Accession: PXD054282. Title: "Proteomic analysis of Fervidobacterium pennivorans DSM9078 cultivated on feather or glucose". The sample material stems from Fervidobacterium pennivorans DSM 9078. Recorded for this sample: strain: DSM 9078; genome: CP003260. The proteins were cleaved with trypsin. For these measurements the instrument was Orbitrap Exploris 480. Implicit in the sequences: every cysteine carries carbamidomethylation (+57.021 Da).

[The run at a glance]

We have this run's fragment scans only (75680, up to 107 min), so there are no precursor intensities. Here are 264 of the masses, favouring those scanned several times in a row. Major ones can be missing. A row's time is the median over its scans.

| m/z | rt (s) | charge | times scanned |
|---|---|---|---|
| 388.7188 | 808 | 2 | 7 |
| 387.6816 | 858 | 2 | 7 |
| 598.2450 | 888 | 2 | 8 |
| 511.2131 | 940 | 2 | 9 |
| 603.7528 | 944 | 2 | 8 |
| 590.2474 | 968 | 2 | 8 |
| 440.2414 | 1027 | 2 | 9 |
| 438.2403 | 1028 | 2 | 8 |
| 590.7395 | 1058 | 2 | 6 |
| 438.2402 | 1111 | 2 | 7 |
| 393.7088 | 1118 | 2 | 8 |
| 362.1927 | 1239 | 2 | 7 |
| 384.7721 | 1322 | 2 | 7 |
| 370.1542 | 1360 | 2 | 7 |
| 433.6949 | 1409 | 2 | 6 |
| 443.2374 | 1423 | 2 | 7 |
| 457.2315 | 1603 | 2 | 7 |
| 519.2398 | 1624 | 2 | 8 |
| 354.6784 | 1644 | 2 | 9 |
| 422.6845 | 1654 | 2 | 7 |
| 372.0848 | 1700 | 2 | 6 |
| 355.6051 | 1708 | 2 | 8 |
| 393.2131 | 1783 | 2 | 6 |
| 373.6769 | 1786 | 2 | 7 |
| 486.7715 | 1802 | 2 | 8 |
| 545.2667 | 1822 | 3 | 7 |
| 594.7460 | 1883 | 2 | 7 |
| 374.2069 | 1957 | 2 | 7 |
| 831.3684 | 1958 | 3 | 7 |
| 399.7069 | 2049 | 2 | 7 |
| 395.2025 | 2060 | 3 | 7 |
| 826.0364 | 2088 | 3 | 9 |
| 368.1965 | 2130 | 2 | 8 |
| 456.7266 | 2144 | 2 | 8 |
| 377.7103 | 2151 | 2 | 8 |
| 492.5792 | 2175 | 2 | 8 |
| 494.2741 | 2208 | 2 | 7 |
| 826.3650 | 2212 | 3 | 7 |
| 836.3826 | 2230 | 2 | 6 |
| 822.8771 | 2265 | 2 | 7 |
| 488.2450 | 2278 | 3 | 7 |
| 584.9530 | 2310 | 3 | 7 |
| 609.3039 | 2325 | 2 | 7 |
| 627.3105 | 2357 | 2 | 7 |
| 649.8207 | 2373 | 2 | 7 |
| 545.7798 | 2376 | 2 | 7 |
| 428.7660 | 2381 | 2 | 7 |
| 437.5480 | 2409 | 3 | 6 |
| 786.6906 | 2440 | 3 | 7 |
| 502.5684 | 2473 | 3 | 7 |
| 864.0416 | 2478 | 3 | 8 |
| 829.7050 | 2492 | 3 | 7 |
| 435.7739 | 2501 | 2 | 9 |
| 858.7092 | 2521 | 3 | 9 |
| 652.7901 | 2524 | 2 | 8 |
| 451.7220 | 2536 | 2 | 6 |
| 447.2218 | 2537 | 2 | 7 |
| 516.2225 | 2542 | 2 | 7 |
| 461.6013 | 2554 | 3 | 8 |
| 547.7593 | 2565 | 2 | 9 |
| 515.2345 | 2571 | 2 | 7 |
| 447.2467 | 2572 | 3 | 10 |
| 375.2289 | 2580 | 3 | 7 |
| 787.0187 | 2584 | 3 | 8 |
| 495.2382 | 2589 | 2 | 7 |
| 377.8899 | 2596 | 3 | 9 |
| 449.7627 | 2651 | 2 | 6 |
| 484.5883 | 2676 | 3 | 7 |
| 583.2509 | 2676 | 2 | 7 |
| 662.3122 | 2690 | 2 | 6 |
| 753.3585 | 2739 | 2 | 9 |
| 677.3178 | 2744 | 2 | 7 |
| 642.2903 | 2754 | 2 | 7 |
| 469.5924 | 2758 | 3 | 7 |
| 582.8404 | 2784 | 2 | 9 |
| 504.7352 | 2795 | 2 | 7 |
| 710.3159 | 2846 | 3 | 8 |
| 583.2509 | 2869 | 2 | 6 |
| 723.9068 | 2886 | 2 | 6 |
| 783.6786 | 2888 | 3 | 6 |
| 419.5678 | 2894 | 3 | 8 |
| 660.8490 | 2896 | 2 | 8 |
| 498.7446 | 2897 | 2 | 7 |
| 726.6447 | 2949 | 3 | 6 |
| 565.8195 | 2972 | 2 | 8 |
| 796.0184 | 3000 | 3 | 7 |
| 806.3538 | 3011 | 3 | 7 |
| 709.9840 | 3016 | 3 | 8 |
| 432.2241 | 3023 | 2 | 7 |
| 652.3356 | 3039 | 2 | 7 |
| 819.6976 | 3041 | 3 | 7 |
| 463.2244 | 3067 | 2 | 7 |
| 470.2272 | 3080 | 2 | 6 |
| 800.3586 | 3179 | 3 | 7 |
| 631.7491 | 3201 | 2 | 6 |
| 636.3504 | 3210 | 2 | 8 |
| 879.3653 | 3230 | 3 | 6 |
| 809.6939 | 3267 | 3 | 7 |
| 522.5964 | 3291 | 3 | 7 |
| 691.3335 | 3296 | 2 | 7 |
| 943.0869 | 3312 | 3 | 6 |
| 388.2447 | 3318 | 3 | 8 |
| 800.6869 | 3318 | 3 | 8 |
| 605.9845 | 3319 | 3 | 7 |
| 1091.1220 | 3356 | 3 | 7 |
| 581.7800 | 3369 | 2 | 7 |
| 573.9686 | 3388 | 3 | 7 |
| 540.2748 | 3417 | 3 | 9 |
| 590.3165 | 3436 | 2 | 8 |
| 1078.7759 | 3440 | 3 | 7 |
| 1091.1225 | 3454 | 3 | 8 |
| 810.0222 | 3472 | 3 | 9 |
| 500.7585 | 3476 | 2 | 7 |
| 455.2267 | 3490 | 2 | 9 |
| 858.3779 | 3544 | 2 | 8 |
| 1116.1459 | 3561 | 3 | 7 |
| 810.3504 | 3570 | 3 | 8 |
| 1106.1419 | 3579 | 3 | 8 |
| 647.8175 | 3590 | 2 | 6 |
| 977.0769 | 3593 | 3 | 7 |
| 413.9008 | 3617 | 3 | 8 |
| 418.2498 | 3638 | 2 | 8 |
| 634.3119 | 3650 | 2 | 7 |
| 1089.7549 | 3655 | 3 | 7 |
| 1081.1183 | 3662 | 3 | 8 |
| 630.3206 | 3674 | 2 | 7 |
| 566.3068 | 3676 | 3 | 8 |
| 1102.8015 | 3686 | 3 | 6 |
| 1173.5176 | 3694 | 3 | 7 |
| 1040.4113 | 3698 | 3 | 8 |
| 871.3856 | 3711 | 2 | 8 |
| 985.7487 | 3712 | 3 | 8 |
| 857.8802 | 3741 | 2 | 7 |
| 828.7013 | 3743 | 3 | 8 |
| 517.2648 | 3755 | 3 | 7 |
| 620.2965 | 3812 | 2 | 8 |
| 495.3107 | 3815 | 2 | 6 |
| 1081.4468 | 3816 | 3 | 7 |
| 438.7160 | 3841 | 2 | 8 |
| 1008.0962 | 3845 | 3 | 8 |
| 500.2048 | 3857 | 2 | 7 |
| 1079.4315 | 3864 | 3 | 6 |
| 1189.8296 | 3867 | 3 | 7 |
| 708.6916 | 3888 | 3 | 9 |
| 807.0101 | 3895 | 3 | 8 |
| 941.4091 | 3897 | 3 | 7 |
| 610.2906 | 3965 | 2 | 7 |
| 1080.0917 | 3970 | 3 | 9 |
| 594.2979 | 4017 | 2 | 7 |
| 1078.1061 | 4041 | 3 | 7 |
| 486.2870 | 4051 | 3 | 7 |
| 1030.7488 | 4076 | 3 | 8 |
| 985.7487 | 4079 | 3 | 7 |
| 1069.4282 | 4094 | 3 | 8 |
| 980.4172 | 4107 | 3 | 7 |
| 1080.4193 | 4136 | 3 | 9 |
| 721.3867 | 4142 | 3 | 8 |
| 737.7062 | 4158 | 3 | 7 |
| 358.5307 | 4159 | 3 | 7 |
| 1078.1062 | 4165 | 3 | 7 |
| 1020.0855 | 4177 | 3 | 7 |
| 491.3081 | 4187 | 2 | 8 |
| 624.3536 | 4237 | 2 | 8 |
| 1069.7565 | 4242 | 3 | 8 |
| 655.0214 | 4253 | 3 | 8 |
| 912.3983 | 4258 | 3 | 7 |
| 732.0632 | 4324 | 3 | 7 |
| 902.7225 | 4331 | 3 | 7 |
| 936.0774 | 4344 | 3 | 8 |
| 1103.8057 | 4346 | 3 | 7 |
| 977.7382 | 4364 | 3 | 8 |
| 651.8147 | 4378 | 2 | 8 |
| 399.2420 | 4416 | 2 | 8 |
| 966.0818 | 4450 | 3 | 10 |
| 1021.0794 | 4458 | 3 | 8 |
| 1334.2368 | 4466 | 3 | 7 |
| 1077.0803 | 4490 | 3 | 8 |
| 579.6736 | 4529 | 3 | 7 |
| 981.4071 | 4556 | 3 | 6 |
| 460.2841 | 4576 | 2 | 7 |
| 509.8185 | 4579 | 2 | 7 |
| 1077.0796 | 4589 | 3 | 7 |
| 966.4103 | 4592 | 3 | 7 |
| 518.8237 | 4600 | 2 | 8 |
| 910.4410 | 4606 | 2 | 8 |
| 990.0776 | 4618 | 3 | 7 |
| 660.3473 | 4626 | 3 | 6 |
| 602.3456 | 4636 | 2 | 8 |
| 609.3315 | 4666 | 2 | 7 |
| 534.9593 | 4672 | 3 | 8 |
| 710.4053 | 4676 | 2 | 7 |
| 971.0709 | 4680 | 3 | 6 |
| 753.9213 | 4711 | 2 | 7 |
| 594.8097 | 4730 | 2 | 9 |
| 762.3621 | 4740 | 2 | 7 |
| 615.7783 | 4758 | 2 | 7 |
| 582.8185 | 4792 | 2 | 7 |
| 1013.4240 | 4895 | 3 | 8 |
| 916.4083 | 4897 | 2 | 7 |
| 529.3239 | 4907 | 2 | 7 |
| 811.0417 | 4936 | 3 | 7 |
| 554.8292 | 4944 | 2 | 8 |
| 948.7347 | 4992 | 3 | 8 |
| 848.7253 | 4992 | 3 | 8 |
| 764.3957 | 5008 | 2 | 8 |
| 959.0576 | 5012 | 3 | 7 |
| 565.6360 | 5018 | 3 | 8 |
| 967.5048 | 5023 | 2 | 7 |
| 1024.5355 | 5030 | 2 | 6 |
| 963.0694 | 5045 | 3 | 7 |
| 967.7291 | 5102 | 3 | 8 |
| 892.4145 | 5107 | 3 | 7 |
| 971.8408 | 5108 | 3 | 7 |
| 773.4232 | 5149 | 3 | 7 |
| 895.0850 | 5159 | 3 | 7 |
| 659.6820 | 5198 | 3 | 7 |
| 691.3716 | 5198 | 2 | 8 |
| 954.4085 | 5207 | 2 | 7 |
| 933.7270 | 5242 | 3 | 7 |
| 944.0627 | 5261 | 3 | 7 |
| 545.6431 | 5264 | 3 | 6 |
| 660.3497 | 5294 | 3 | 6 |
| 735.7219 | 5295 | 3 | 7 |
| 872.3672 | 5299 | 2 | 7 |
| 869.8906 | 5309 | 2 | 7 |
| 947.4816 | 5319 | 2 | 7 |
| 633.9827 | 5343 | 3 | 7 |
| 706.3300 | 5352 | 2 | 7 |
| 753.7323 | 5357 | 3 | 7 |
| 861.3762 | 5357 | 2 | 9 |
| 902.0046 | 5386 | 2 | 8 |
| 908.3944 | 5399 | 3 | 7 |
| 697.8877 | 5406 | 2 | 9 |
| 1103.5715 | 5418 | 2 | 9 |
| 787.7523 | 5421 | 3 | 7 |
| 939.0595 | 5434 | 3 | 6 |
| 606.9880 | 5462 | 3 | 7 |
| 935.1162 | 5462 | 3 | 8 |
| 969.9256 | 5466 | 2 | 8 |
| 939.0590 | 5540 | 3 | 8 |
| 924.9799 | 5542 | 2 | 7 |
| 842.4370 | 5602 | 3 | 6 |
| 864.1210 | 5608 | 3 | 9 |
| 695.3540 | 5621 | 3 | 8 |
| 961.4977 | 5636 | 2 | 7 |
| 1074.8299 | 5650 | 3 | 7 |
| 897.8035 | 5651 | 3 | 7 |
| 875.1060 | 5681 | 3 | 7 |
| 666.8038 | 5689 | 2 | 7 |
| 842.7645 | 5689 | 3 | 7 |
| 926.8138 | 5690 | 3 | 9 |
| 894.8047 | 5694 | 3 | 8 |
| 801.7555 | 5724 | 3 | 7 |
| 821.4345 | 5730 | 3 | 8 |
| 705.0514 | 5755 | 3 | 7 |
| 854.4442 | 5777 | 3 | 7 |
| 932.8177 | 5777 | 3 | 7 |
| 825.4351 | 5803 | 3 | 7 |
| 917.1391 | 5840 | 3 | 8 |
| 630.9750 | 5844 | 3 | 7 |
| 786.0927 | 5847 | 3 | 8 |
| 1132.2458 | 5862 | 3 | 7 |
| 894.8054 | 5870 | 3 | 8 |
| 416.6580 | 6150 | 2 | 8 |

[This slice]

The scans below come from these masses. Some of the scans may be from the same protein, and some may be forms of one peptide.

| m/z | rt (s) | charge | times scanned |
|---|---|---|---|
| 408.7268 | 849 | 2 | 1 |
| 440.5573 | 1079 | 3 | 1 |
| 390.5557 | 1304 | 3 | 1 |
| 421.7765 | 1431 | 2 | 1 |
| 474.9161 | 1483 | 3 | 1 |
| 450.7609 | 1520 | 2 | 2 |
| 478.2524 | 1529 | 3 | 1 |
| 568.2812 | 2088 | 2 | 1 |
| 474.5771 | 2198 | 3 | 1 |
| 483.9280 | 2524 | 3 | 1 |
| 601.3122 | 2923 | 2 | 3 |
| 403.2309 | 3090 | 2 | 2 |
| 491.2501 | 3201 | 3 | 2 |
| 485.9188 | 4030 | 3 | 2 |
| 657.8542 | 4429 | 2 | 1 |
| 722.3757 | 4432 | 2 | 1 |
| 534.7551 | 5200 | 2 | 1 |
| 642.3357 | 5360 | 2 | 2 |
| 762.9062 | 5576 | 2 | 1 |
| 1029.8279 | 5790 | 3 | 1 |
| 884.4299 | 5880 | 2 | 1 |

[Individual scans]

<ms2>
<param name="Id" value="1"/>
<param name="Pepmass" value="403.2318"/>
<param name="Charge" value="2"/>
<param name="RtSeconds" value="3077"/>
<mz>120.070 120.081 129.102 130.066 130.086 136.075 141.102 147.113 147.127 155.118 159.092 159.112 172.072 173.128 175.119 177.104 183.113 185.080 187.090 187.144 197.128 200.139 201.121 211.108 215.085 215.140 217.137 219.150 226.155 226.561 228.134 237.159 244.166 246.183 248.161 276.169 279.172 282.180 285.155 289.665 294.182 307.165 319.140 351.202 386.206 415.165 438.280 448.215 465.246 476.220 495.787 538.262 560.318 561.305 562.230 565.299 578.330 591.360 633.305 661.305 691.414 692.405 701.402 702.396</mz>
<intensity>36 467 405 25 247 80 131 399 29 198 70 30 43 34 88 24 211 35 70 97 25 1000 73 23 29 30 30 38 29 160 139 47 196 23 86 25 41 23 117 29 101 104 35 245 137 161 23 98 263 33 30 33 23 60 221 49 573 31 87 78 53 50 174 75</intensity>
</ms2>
Candidate: NILNGFK (confident)
Matched peaks:
120.08 → F immonium
129.10 → y1-H2O
130.09 → y1-NH3
147.11 → y1
172.07 → internal-NG
200.14 → a2
211.11 → b2-NH3
228.13 → b2
276.17 → y2-H2O
285.16 → internal-LNG
289.67 → y5²⁺
294.18 → y2
319.14 → internal-NGF
351.20 → y3
448.22 → y4-NH3
465.25 → y4
561.31 → y5-NH3
578.33 → y5
691.41 → y6

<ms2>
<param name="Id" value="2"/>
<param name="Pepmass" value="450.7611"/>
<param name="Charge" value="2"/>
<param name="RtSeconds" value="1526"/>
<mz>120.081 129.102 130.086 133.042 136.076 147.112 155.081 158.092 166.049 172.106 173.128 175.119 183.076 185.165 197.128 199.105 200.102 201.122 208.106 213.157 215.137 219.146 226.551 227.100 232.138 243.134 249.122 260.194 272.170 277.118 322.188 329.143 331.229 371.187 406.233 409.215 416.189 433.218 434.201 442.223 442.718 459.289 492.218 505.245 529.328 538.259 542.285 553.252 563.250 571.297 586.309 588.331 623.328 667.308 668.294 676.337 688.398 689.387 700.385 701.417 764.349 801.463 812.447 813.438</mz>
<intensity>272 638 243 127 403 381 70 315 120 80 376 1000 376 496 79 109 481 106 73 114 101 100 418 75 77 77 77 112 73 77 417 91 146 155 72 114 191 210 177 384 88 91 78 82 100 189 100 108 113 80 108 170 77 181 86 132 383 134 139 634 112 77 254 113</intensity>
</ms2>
Candidate: AQLEQAIK (confident)
Matched peaks:
129.10 → y1-H2O
130.09 → y1-NH3
147.11 → y1
172.11 → a2
183.08 → b2-NH3
200.10 → b2
260.19 → y2
329.14 → internal-EQA
331.23 → y3
371.19 → internal-QLE
406.23 → y7-H2O²⁺
442.22 → b4
459.29 → y4
553.25 → b5-NH3
571.30 → y5-NH3
588.33 → y5
701.42 → y6
812.45 → y7-NH3

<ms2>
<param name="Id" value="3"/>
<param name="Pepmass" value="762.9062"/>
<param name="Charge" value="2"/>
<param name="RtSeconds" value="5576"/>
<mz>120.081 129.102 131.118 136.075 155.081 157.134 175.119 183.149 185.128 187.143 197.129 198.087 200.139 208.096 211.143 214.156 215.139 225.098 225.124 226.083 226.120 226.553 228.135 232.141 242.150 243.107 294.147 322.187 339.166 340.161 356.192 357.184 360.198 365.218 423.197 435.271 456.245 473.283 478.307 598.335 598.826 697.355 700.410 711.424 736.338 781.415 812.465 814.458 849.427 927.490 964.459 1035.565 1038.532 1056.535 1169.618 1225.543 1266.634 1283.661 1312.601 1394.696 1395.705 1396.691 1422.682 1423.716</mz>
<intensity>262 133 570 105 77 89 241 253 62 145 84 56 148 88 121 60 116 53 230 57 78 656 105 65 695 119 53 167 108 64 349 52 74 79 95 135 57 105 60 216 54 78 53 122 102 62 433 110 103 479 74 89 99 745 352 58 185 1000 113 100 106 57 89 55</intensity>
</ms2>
Candidate: LQNLEDTLYIFR (confident)
Matched peaks:
120.08 → F immonium
136.08 → Y immonium
175.12 → y1
187.14 → internal-TL-CO
197.13 → internal-TL-H2O
200.14 → internal-NL-CO
214.16 → a2
215.14 → internal-TL
225.12 → b2-NH3
228.14 → internal-NL
242.15 → b2
243.11 → internal-QN
322.19 → y2
339.17 → b3-NH3
356.19 → b3
435.27 → y3
598.34 → y4
697.36 → y11-H2O²⁺
711.42 → y5
812.47 → y6
1038.53 → y8-H2O
1056.54 → y8
1169.62 → y9
1266.63 → y10-NH3
1283.66 → y10
1394.70 → y11-NH3
1395.71 → y11-NH3 isotope

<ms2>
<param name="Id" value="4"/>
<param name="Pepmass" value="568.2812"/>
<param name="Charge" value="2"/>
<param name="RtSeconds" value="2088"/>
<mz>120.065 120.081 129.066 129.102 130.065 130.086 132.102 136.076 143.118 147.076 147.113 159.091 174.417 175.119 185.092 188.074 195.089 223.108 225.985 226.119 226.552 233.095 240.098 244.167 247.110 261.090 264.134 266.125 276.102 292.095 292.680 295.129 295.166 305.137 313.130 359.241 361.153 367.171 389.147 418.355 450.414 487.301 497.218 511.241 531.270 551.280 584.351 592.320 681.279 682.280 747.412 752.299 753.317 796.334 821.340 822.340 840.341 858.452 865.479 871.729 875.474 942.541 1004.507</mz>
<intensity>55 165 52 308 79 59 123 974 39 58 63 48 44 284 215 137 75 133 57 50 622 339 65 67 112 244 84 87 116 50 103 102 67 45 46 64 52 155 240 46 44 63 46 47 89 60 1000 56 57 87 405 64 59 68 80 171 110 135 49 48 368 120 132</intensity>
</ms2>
Candidate: MEQYPQAIR (confident)
Matched peaks:
136.08 → Y immonium
175.12 → y1
226.12 → internal-PQ
233.10 → a2
261.09 → b2
292.68 → y5²⁺
359.24 → y3
361.15 → a3
389.15 → b3
487.30 → y4
584.35 → y5
747.41 → y6
858.45 → y7-NH3
875.47 → y7
1004.51 → y8

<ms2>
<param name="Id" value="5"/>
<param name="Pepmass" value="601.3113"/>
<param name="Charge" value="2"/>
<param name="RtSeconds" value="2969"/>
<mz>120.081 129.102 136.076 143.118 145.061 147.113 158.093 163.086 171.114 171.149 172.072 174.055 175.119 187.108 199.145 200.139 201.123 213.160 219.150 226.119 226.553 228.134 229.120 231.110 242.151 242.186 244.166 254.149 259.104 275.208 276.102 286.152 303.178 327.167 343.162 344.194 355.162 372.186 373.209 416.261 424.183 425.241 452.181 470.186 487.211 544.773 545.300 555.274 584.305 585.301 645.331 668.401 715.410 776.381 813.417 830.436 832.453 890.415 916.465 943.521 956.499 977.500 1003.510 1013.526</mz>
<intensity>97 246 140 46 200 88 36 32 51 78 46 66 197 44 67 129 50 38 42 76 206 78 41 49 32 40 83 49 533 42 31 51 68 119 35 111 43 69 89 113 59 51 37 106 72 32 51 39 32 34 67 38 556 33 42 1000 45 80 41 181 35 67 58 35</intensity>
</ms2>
Candidate: SGNIDIGELQR (confident)
Matched peaks:
143.12 → internal-IG-CO
145.06 → b2
158.09 → y1-NH3
171.11 → internal-IG
172.07 → internal-GN
175.12 → y1
200.14 → internal-NI-CO
201.12 → internal-ID-CO
228.13 → internal-NI
229.12 → internal-ID
231.11 → a3
242.15 → internal-LQ
259.10 → b3
286.15 → y2-NH3
303.18 → y2
343.16 → internal-NID
344.19 → a4
355.16 → b4-NH3
372.19 → b4
416.26 → y3
470.19 → b5-NH3
487.21 → b5
545.30 → y4
585.30 → y5-NH3
715.41 → y6
813.42 → y7-NH3
830.44 → y7
943.52 → y8

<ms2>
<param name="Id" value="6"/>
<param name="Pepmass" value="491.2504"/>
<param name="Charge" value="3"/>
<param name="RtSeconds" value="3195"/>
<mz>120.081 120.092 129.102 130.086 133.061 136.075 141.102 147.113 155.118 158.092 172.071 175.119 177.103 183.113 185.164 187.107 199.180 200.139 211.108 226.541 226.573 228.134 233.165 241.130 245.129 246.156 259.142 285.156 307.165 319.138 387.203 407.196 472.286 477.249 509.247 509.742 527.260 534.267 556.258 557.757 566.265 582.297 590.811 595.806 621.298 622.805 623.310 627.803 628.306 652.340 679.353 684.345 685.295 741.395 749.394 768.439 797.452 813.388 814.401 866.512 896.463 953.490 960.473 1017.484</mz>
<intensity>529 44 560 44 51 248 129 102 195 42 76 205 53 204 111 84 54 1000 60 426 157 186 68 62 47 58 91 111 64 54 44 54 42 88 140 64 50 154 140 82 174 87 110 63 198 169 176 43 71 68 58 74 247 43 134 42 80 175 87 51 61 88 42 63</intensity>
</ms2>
Compared with scan 1, this peptide measures about 666.28 Da heavier. Shared peaks include that scan's b2. Shifted by that mass, divided by the ion's charge: that scan's y1 to 813.39 (y6 here), y2 to 960.47 (y7 here), y3 to 1017.48 (y8 here), y5²⁺ to 622.81 (y10²⁺ here).
Candidate: NILNGFKEYM(ox)AR (confident)
Matched peaks:
120.08 → F immonium
136.08 → Y immonium
158.09 → y1-NH3
172.07 → internal-NG
175.12 → y1
200.14 → a2
211.11 → b2-NH3
228.13 → b2
246.16 → y2
285.16 → internal-LNG
319.14 → internal-NGF
407.20 → y6²⁺
477.25 → y8-CH4SO²⁺
509.25 → y8²⁺
534.27 → y9-CH4SO²⁺
556.26 → y4
557.76 → y9-NH3²⁺
566.27 → y9²⁺
590.81 → y10-CH4SO²⁺
621.30 → y5-CH4SO
622.81 → y10²⁺
623.31 → y10²⁺ isotope
679.35 → y11²⁺
685.30 → y5
749.39 → y6-CH4SO
813.39 → y6
896.46 → y7-CH4SO
953.49 → y8-CH4SO
960.47 → y7
1017.48 → y8

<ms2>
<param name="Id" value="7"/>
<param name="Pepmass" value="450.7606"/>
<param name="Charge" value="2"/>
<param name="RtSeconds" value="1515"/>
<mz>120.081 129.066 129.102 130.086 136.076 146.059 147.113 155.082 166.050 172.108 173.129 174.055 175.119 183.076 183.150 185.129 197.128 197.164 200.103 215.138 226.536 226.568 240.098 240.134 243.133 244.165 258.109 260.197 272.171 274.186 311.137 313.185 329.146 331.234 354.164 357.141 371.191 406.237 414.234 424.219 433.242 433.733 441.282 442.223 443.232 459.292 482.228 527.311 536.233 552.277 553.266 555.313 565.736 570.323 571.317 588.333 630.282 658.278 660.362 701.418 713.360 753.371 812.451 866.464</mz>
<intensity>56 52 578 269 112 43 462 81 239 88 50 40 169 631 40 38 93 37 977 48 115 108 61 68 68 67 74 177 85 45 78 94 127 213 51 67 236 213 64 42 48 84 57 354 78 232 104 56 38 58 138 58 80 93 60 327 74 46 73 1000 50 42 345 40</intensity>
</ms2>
The same precursor as scan 2 and at about the same time. The peaks in common include that scan's b2, y1, y2, y3, y4, y5 and y6.
Candidate: AQLEQAIK (confident)
Matched peaks:
129.10 → y1-H2O
130.09 → y1-NH3
147.11 → y1
172.11 → a2
183.08 → b2-NH3
185.13 → internal-AI
200.10 → b2
215.14 → internal-LE-CO
240.10 → internal-EQ-H2O
243.13 → internal-LE
258.11 → internal-EQ
260.20 → y2
311.14 → internal-EQA-H2O
313.19 → b3
329.15 → internal-EQA
331.23 → y3
371.19 → internal-QLE
406.24 → y7-H2O²⁺
424.22 → b4-H2O
441.28 → y4-H2O
459.29 → y4
552.28 → b5-H2O
553.27 → b5-NH3
570.32 → y5-H2O
588.33 → y5
701.42 → y6
812.45 → y7-NH3

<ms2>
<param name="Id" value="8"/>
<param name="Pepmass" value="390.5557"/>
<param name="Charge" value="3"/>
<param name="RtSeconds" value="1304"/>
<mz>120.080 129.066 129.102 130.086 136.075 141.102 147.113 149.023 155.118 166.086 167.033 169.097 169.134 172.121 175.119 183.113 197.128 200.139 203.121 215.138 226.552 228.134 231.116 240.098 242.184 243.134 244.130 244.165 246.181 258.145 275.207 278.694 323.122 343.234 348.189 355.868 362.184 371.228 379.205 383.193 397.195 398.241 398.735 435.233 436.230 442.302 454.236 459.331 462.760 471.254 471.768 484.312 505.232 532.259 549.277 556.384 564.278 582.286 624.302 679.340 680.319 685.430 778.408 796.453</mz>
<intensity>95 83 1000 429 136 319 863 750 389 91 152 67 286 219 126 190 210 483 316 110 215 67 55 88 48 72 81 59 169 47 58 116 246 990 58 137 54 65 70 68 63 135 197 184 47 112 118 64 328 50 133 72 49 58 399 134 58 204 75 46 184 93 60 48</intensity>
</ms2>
Candidate: NLEQDKVPVK (confident)
Matched peaks:
129.10 → y1-H2O
130.09 → y1-NH3
147.11 → y1
172.12 → y3²⁺
200.14 → a2
228.13 → b2
246.18 → y2
343.23 → y3
398.24 → y7-H2O²⁺
398.74 → y7-NH3²⁺
442.30 → y4
462.76 → y8-H2O²⁺
471.25 → internal-QDKV
471.77 → y8²⁺
685.43 → y6
796.45 → y7-NH3
Further peaks fit a co-eluting peptide: KEILEPALKK, charge 3, m/z 390.25; its peaks: b2 258.15, y2 275.21, b3 371.23, y4 459.33, b4 484.31, y5 556.38

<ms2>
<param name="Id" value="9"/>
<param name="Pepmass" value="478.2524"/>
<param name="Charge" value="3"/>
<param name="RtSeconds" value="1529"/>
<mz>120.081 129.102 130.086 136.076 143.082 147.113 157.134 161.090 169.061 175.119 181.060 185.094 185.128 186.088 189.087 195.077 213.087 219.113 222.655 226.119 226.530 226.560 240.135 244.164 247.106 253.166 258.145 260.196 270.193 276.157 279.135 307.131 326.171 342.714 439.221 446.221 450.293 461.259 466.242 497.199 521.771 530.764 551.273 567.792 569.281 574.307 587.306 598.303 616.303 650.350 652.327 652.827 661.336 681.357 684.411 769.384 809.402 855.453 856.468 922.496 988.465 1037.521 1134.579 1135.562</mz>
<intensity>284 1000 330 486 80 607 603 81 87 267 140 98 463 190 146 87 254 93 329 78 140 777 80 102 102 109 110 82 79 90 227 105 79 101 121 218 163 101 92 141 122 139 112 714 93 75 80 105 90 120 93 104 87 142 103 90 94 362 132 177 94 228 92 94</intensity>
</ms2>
Candidate: LANPDLQNKYEK (confident)
Matched peaks:
129.10 → y1-H2O
130.09 → y1-NH3
136.08 → Y immonium
147.11 → y1
157.13 → a2
185.13 → b2
258.15 → y2-H2O
276.16 → y2
326.17 → internal-PDL
439.22 → y3
567.79 → y9²⁺
616.30 → y10-NH3²⁺
681.36 → y5
809.40 → y6
922.50 → y7
1037.52 → y8
1134.58 → y9

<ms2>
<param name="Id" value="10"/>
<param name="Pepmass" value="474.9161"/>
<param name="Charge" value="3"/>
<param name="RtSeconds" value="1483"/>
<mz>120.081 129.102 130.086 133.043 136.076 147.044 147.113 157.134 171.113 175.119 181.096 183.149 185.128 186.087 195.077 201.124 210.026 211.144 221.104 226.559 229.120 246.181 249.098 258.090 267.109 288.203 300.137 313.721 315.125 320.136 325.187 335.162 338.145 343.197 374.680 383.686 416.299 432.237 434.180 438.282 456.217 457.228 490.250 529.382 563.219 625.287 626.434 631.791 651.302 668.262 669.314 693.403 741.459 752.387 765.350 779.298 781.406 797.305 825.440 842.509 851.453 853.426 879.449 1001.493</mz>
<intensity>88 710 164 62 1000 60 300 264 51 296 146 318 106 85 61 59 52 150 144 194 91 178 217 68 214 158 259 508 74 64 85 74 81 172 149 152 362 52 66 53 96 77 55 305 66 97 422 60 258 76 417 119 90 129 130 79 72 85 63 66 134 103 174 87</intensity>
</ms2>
Candidate: EHANETDPLKIR (confident)
Matched peaks:
175.12 → y1
249.10 → b2-H2O
267.11 → b2
288.20 → y2
313.72 → y5²⁺
320.14 → b3-H2O
338.15 → b3
416.30 → y3
434.18 → b4-H2O
529.38 → y4
563.22 → b5-H2O
626.43 → y5
741.46 → y6
779.30 → b7-H2O
797.31 → b7
842.51 → y7

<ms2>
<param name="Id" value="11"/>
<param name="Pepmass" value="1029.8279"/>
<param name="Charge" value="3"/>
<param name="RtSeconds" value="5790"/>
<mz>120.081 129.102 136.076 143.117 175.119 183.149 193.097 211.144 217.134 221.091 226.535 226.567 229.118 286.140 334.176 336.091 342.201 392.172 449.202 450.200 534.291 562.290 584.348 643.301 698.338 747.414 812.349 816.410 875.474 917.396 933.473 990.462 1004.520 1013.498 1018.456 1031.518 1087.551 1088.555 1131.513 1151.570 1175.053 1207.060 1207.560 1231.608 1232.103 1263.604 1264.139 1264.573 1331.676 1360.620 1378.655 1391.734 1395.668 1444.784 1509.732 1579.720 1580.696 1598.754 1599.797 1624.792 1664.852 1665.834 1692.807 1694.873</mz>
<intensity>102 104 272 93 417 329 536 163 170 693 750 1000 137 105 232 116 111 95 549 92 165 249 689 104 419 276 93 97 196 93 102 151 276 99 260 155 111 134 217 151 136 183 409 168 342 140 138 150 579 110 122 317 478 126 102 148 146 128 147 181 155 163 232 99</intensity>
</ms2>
Against scan 4, the neutral mass is about 1951.91 Da heavier. The peaks in common include that scan's y1, y5, y6, y7 and y8.
Candidate: GYLDIITCNATHGYLPFM(ox)EQYPQAIR (confident)
Matched peaks:
120.08 → F immonium
136.08 → Y immonium
175.12 → y1
183.15 → internal-LP-CO
193.10 → a2
211.14 → internal-LP
221.09 → b2
229.12 → internal-LD
334.18 → b3
342.20 → internal-LDI
449.20 → b4
534.29 → a5
562.29 → b5
584.35 → y5
698.34 → y11²⁺
747.41 → y6
875.47 → y7
1004.52 → y8
1087.55 → y9-CH4SO
1088.56 → y9-CH4SO isotope
1151.57 → y9
1175.05 → y20-CH4SO²⁺
1207.06 → y20²⁺
1207.56 → y20²⁺ isotope
1263.60 → y21²⁺
1331.68 → y11-CH4SO
1378.66 → y11-NH3
1395.67 → y11
1579.72 → b14
1664.85 → y14-CH4SO
1692.81 → b15

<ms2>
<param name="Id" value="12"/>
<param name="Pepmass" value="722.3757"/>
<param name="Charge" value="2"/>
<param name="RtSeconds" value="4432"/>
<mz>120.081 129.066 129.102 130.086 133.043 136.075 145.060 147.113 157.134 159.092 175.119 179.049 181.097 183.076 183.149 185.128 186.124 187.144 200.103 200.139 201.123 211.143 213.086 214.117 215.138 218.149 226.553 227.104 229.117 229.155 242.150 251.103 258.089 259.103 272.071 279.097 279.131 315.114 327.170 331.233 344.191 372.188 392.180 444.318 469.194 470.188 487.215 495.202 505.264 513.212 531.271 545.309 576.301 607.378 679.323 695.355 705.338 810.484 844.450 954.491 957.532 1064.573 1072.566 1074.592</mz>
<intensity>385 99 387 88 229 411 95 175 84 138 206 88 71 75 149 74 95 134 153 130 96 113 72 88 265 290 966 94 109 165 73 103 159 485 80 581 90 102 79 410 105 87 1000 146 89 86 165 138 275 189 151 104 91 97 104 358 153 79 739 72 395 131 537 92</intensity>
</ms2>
Against scan 5, this peptide measures about 242.13 Da heavier. Shared peaks include that scan's b2, b3, b4 and b5. Shifted by that mass: scan 5's y2 to 545.31 (y4 here), y6 to 957.53 (y8 here), y7 to 1072.57 (y9 here).
Candidate: SGNIDIGELQRLE (confident)
Matched peaks:
145.06 → b2
259.10 → b3
344.19 → a4
372.19 → b4
470.19 → b5-NH3
487.22 → b5
545.31 → y4
844.45 → y7
957.53 → y8
1072.57 → y9

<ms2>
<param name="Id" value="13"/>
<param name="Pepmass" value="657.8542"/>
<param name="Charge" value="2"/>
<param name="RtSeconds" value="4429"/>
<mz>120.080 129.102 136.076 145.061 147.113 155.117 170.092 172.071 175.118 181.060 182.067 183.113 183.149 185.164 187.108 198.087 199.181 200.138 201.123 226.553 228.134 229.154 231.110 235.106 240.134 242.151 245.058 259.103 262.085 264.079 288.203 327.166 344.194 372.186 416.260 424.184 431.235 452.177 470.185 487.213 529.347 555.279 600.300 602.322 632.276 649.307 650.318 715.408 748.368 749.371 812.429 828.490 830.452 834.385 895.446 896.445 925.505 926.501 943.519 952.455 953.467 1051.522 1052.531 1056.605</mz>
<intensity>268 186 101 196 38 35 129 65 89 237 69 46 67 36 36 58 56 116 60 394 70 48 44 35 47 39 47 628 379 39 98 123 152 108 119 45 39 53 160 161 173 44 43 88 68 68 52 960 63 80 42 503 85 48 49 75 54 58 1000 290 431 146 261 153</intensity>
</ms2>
Relative to scan 5, the neutral mass is about 113.09 Da heavier. Shared peaks include scan 5's b2, b3, b4 and b5. Shifted by that mass: scan 5's y1 to 288.20 (y2 here), y2 to 416.26 (y3 here), y3 to 529.35 (y4 here), y6 to 828.49 (y7 here), y7 to 943.52 (y8 here).
Candidate: SGNIDIGELQRL (confident)
Matched peaks:
145.06 → b2
172.07 → internal-GN
200.14 → internal-NI-CO
228.13 → internal-NI
231.11 → a3
242.15 → internal-LQ
259.10 → b3
288.20 → y2
344.19 → a4
372.19 → b4
416.26 → y3
470.19 → b5-NH3
487.21 → b5
529.35 → y4
600.30 → b6
715.41 → y6
828.49 → y7
925.51 → y8-H2O
926.50 → y8-NH3
943.52 → y8
1056.61 → y9

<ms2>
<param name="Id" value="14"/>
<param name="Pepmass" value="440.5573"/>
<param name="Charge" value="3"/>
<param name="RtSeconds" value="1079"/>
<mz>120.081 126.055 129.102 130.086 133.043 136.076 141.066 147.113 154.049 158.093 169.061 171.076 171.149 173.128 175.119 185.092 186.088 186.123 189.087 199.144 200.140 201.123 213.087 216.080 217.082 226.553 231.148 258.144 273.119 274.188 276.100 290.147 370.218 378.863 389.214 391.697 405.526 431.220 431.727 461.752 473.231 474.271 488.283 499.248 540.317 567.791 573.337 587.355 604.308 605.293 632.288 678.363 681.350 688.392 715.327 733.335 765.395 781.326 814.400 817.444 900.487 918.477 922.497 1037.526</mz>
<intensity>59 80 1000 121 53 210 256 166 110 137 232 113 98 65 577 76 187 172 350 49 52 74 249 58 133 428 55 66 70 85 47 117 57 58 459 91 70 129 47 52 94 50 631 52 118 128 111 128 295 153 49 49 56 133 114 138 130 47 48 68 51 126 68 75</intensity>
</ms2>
Against scan 9, this peptide measures about 113.09 Da lighter. The peaks in common include that scan's y1, y5, y7, y8 and y9²⁺.
Candidate: ANPDLQNKYEK (confident)
Matched peaks:
129.10 → y1-H2O
130.09 → y1-NH3
136.08 → Y immonium
147.11 → y1
158.09 → a2
169.06 → b2-NH3
186.09 → b2
258.14 → y2-H2O
378.86 → y9³⁺
461.75 → y7²⁺
567.79 → y9²⁺
681.35 → y5
922.50 → y7
1037.53 → y8

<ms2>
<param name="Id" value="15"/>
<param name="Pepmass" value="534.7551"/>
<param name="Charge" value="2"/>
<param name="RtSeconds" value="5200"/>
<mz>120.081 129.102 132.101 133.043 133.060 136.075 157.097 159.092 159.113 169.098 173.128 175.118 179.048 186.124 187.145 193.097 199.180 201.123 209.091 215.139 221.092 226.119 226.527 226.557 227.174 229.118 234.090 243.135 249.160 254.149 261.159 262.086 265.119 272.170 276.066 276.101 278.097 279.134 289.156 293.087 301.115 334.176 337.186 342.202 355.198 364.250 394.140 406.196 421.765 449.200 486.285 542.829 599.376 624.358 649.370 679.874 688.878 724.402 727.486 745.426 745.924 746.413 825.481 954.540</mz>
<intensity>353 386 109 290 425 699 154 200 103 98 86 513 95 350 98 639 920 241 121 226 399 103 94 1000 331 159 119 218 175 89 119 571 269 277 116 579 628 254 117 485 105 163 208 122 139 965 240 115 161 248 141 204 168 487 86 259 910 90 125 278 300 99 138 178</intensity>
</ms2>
Relative to scan 11, this peptide measures about 2018.97 Da lighter. Shared peaks include that scan's b2, b3 and b4.
Candidate: GYLDIITCN (leaning)
Matched peaks:
133.04 → C(cam) immonium
133.06 → y1
136.08 → Y immonium
193.10 → a2
221.09 → b2
276.07 → y2-NH3
293.09 → y2
334.18 → b3
394.14 → y3
449.20 → b4

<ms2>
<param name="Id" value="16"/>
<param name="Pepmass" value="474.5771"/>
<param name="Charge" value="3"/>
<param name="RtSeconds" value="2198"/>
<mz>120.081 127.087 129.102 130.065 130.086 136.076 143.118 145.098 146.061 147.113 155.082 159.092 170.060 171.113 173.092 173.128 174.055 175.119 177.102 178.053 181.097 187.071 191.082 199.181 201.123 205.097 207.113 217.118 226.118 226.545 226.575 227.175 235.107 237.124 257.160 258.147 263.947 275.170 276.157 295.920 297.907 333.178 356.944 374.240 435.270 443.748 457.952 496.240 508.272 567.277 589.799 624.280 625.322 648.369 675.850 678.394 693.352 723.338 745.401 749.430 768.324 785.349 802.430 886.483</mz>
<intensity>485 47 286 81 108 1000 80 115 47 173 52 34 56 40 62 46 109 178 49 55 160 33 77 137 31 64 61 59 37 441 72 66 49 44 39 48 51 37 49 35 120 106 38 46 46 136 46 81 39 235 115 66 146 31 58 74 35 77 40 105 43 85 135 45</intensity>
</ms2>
Candidate: ATAYEHAKDFLR (confident)
Matched peaks:
120.08 → F immonium
136.08 → Y immonium
145.10 → a2
155.08 → b2-H2O
173.09 → b2
175.12 → y1
207.11 → internal-AY-CO
226.12 → b3-H2O
235.11 → internal-AY
435.27 → y3
443.75 → y7²⁺
508.27 → y8²⁺
589.80 → y9²⁺
625.32 → y10²⁺
675.85 → y11²⁺
678.39 → y5
749.43 → y6
886.48 → y7

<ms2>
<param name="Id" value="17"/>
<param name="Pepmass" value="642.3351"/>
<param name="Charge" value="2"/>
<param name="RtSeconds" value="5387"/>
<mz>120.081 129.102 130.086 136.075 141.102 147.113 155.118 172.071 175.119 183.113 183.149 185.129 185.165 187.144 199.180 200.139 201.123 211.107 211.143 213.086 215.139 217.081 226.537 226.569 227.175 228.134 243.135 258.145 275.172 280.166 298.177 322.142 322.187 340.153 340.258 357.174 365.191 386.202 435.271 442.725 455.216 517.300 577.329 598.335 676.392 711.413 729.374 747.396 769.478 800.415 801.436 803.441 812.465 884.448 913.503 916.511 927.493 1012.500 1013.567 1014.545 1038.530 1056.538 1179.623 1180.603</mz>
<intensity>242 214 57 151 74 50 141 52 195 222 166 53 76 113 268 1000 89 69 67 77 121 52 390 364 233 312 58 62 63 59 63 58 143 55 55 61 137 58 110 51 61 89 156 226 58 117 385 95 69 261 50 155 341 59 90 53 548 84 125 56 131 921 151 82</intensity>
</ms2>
Against scan 3, this peptide measures about 241.14 Da lighter. The peaks in common include that scan's y1, y2, y3, y4, y5, y6 and y8.
Candidate: NLEDTLYIFR (confident)
Matched peaks:
120.08 → F immonium
136.08 → Y immonium
175.12 → y1
187.14 → internal-TL-CO
200.14 → a2
211.11 → b2-NH3
215.14 → internal-TL
217.08 → internal-DT
228.13 → b2
243.14 → internal-LE
322.19 → y2
340.15 → b3-NH3
357.17 → b3
435.27 → y3
598.34 → y4
711.41 → y5
812.47 → y6
927.49 → y7
1038.53 → y8-H2O
1056.54 → y8

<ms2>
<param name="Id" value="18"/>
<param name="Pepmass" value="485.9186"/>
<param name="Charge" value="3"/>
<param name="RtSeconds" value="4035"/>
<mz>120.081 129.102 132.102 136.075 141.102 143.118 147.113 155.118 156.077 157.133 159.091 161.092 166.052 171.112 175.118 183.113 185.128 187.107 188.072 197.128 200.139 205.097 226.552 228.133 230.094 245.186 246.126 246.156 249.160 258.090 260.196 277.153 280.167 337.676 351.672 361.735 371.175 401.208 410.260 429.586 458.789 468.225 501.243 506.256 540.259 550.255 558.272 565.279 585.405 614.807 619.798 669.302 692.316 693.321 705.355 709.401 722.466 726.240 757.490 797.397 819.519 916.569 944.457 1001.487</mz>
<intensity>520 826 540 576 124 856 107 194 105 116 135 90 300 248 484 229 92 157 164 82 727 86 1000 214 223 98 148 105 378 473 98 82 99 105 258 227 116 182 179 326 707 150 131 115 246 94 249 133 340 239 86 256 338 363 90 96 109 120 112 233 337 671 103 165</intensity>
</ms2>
Against scan 6, this peptide measures about 16.00 Da lighter. Recurring here: scan 6's b2, y1 and y2. Shifted by that mass: scan 6's y4 to 540.26, y5 to 669.30, y6 to 797.40, y7 to 944.46, y8 to 1001.49.
Candidate: NILNGFKEYMAR (confident)
Matched peaks:
120.08 → F immonium
136.08 → Y immonium
175.12 → y1
200.14 → a2
228.13 → b2
246.16 → y2
501.24 → y8²⁺
540.26 → y4
558.27 → y9²⁺
614.81 → y10²⁺
669.30 → y5
797.40 → y6
944.46 → y7
1001.49 → y8

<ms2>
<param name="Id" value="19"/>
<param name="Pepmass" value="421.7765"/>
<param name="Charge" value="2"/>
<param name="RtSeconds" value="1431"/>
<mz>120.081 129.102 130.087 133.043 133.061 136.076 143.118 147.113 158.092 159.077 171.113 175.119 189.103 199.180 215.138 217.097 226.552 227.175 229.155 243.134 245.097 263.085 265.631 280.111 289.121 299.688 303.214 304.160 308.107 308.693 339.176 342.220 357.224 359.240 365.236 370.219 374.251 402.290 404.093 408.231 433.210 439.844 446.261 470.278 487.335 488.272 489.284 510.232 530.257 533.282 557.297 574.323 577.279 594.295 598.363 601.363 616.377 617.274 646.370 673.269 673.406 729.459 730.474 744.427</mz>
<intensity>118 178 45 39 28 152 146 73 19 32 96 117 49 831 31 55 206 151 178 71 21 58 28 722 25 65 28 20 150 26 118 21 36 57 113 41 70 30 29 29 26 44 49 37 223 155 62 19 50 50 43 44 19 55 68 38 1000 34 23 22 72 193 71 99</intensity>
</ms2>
Candidate: LIELARK (tentative); else ILEIARK (tentative)
These differ only by I and L, which have the same mass.
Matched peaks (top candidate):
129.10 → y1-H2O
130.09 → y1-NH3
147.11 → y1
199.18 → a2
215.14 → internal-IE-CO
227.18 → b2
243.13 → internal-IE
299.69 → y5-H2O²⁺
303.21 → y2
308.69 → y5²⁺
357.22 → y3-NH3
365.24 → y6²⁺
374.25 → y3
487.34 → y4
598.36 → y5-H2O
616.38 → y5
729.46 → y6

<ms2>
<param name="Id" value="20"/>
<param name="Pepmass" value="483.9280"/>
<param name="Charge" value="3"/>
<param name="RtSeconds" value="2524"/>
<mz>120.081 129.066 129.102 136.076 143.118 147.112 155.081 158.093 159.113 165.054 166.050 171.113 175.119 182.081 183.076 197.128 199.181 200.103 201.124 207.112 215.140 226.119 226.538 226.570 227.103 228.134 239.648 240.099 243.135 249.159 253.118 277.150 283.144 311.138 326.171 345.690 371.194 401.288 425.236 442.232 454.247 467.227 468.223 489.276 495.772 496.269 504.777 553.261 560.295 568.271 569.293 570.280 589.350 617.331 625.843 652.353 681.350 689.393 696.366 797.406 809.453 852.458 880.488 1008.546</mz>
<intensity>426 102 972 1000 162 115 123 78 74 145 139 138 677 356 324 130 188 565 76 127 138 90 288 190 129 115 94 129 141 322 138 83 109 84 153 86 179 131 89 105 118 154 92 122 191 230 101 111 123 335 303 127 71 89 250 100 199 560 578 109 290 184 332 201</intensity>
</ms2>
Against scan 2, this peptide measures about 549.25 Da heavier. Recurring here: that scan's b2 and b4. Shifted by that mass: that scan's y1 to 696.37 (y5 here), y2 to 809.45 (y6 here), y3 to 880.49 (y7 here), y4 to 1008.55 (y8 here).
Candidate: AQLEQAIKTYER (confident)
Matched peaks:
136.08 → Y immonium
158.09 → y1-NH3
175.12 → y1
183.08 → b2-NH3
200.10 → b2
215.14 → internal-LE-CO
243.14 → internal-LE
371.19 → internal-QLE
442.23 → b4
467.23 → y3
495.77 → y8-H2O²⁺
496.27 → y8-NH3²⁺
504.78 → y8²⁺
553.26 → b5-NH3
560.30 → y9-H2O²⁺
568.27 → y4
569.29 → y9²⁺
570.28 → b5
617.33 → y10-NH3²⁺
625.84 → y10²⁺
681.35 → y11-NH3²⁺
696.37 → y5
809.45 → y6
880.49 → y7
1008.55 → y8

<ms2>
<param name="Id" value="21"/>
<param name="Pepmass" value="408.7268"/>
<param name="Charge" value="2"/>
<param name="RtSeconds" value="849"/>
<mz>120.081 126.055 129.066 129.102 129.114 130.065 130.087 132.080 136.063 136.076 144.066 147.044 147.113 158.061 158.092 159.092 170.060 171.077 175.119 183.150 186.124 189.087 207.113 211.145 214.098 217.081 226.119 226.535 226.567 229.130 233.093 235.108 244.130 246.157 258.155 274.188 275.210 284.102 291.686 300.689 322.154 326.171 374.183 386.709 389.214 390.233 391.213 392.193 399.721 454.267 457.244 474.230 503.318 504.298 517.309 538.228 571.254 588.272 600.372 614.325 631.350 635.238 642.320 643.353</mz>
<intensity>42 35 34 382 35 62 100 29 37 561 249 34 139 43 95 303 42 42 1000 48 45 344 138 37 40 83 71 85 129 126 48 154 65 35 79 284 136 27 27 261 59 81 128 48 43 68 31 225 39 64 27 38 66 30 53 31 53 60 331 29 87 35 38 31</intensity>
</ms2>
Candidate: DTPLDKK (leaning)
Matched peaks:
129.10 → y1-H2O
130.09 → y1-NH3
147.11 → y1
189.09 → a2
217.08 → b2
275.21 → y2
291.69 → y5-H2O²⁺
300.69 → y5²⁺
326.17 → internal-PLD
390.23 → y3
399.72 → parent-H2O²⁺
454.27 → internal-PLDK
503.32 → y4
600.37 → y5

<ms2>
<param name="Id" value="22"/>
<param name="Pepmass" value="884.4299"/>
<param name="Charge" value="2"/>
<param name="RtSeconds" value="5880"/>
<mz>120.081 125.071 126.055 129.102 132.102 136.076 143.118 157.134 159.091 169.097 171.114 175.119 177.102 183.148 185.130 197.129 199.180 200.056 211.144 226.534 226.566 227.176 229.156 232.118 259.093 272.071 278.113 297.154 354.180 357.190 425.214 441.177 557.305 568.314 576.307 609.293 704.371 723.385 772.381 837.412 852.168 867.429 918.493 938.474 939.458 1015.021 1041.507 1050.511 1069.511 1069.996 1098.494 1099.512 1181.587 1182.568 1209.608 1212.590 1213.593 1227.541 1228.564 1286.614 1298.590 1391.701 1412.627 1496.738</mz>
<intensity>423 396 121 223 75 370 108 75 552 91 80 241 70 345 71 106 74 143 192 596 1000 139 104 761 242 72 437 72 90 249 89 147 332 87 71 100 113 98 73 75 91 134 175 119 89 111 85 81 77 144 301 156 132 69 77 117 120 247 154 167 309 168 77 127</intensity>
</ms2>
Candidate: GIWLAECAYFPGLDR (confident)
Matched peaks:
120.08 → F immonium
136.08 → Y immonium
143.12 → a2
159.09 → W immonium
171.11 → b2
175.12 → y1
357.19 → b3
425.21 → y7-H2O²⁺
557.31 → y5
704.37 → y6
867.43 → y7
938.47 → y8
1098.49 → y9
1227.54 → y10
1298.59 → y11

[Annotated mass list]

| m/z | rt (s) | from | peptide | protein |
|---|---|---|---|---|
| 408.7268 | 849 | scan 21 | DTPLDKK (uncertain) | Glycoside hydrolase (H9UCP9), if the peptide is right |
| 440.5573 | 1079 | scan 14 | ANPDLQNKYEK | Glycoside hydrolase (H9UCP9) |
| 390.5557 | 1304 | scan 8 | NLEQDKVPVK | Glycoside hydrolase (H9UCP9) |
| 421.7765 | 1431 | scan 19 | LIELARK (I or L uncertain) | Glycoside hydrolase (H9UCP9) |
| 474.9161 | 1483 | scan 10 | EHANETDPLKIR | Glycoside hydrolase (H9UCP9) |
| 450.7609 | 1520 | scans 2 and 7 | AQLEQAIK | Glycoside hydrolase (H9UCP9) |
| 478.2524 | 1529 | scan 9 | LANPDLQNKYEK | Glycoside hydrolase (H9UCP9) |
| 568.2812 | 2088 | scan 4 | MEQYPQAIR | Glycoside hydrolase (H9UCP9) |
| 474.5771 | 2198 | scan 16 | ATAYEHAKDFLR | Glycoside hydrolase (H9UCP9) |
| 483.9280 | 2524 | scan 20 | AQLEQAIKTYER | Glycoside hydrolase (H9UCP9) |
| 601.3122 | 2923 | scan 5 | SGNIDIGELQR | Glycoside hydrolase (H9UCP9) |
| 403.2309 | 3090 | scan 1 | NILNGFK | Glycoside hydrolase (H9UCP9) |
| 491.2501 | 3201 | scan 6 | NILNGFKEYM(ox)AR | Glycoside hydrolase (H9UCP9) |
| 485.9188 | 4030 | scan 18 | NILNGFKEYMAR | Glycoside hydrolase (H9UCP9) |
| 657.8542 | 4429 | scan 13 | SGNIDIGELQRL | Glycoside hydrolase (H9UCP9) |
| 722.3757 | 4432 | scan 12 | SGNIDIGELQRLE | Glycoside hydrolase (H9UCP9) |
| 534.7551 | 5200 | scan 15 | GYLDIITCN (uncertain) | Glycoside hydrolase (H9UCP9), if the peptide is right |
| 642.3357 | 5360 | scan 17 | NLEDTLYIFR | Glycoside hydrolase (H9UCP9) |
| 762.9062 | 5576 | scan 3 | LQNLEDTLYIFR | Glycoside hydrolase (H9UCP9) |
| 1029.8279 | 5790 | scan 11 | GYLDIITCNATHGYLPFM(ox)EQYPQAIR | Glycoside hydrolase (H9UCP9) |
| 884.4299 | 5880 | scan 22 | GIWLAECAYFPGLDR | Glycoside hydrolase (H9UCP9) |

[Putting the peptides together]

- Scans 1, 2, 3, 4, 5, 6, 7, 8, 9, 10, 11, 12, 13, 14, 16, 17, 18, 19, 20 and 22: 18 peptides of Glycoside hydrolase (Ferpe_1204, H9UCP9). These scans cover residues 42-51, 64-75, 80-86, 106-117, 123-172, 180-194, 314-325, 437-448 and 498-510 of its 527 residues. Scans 15 and 21 may belong here too.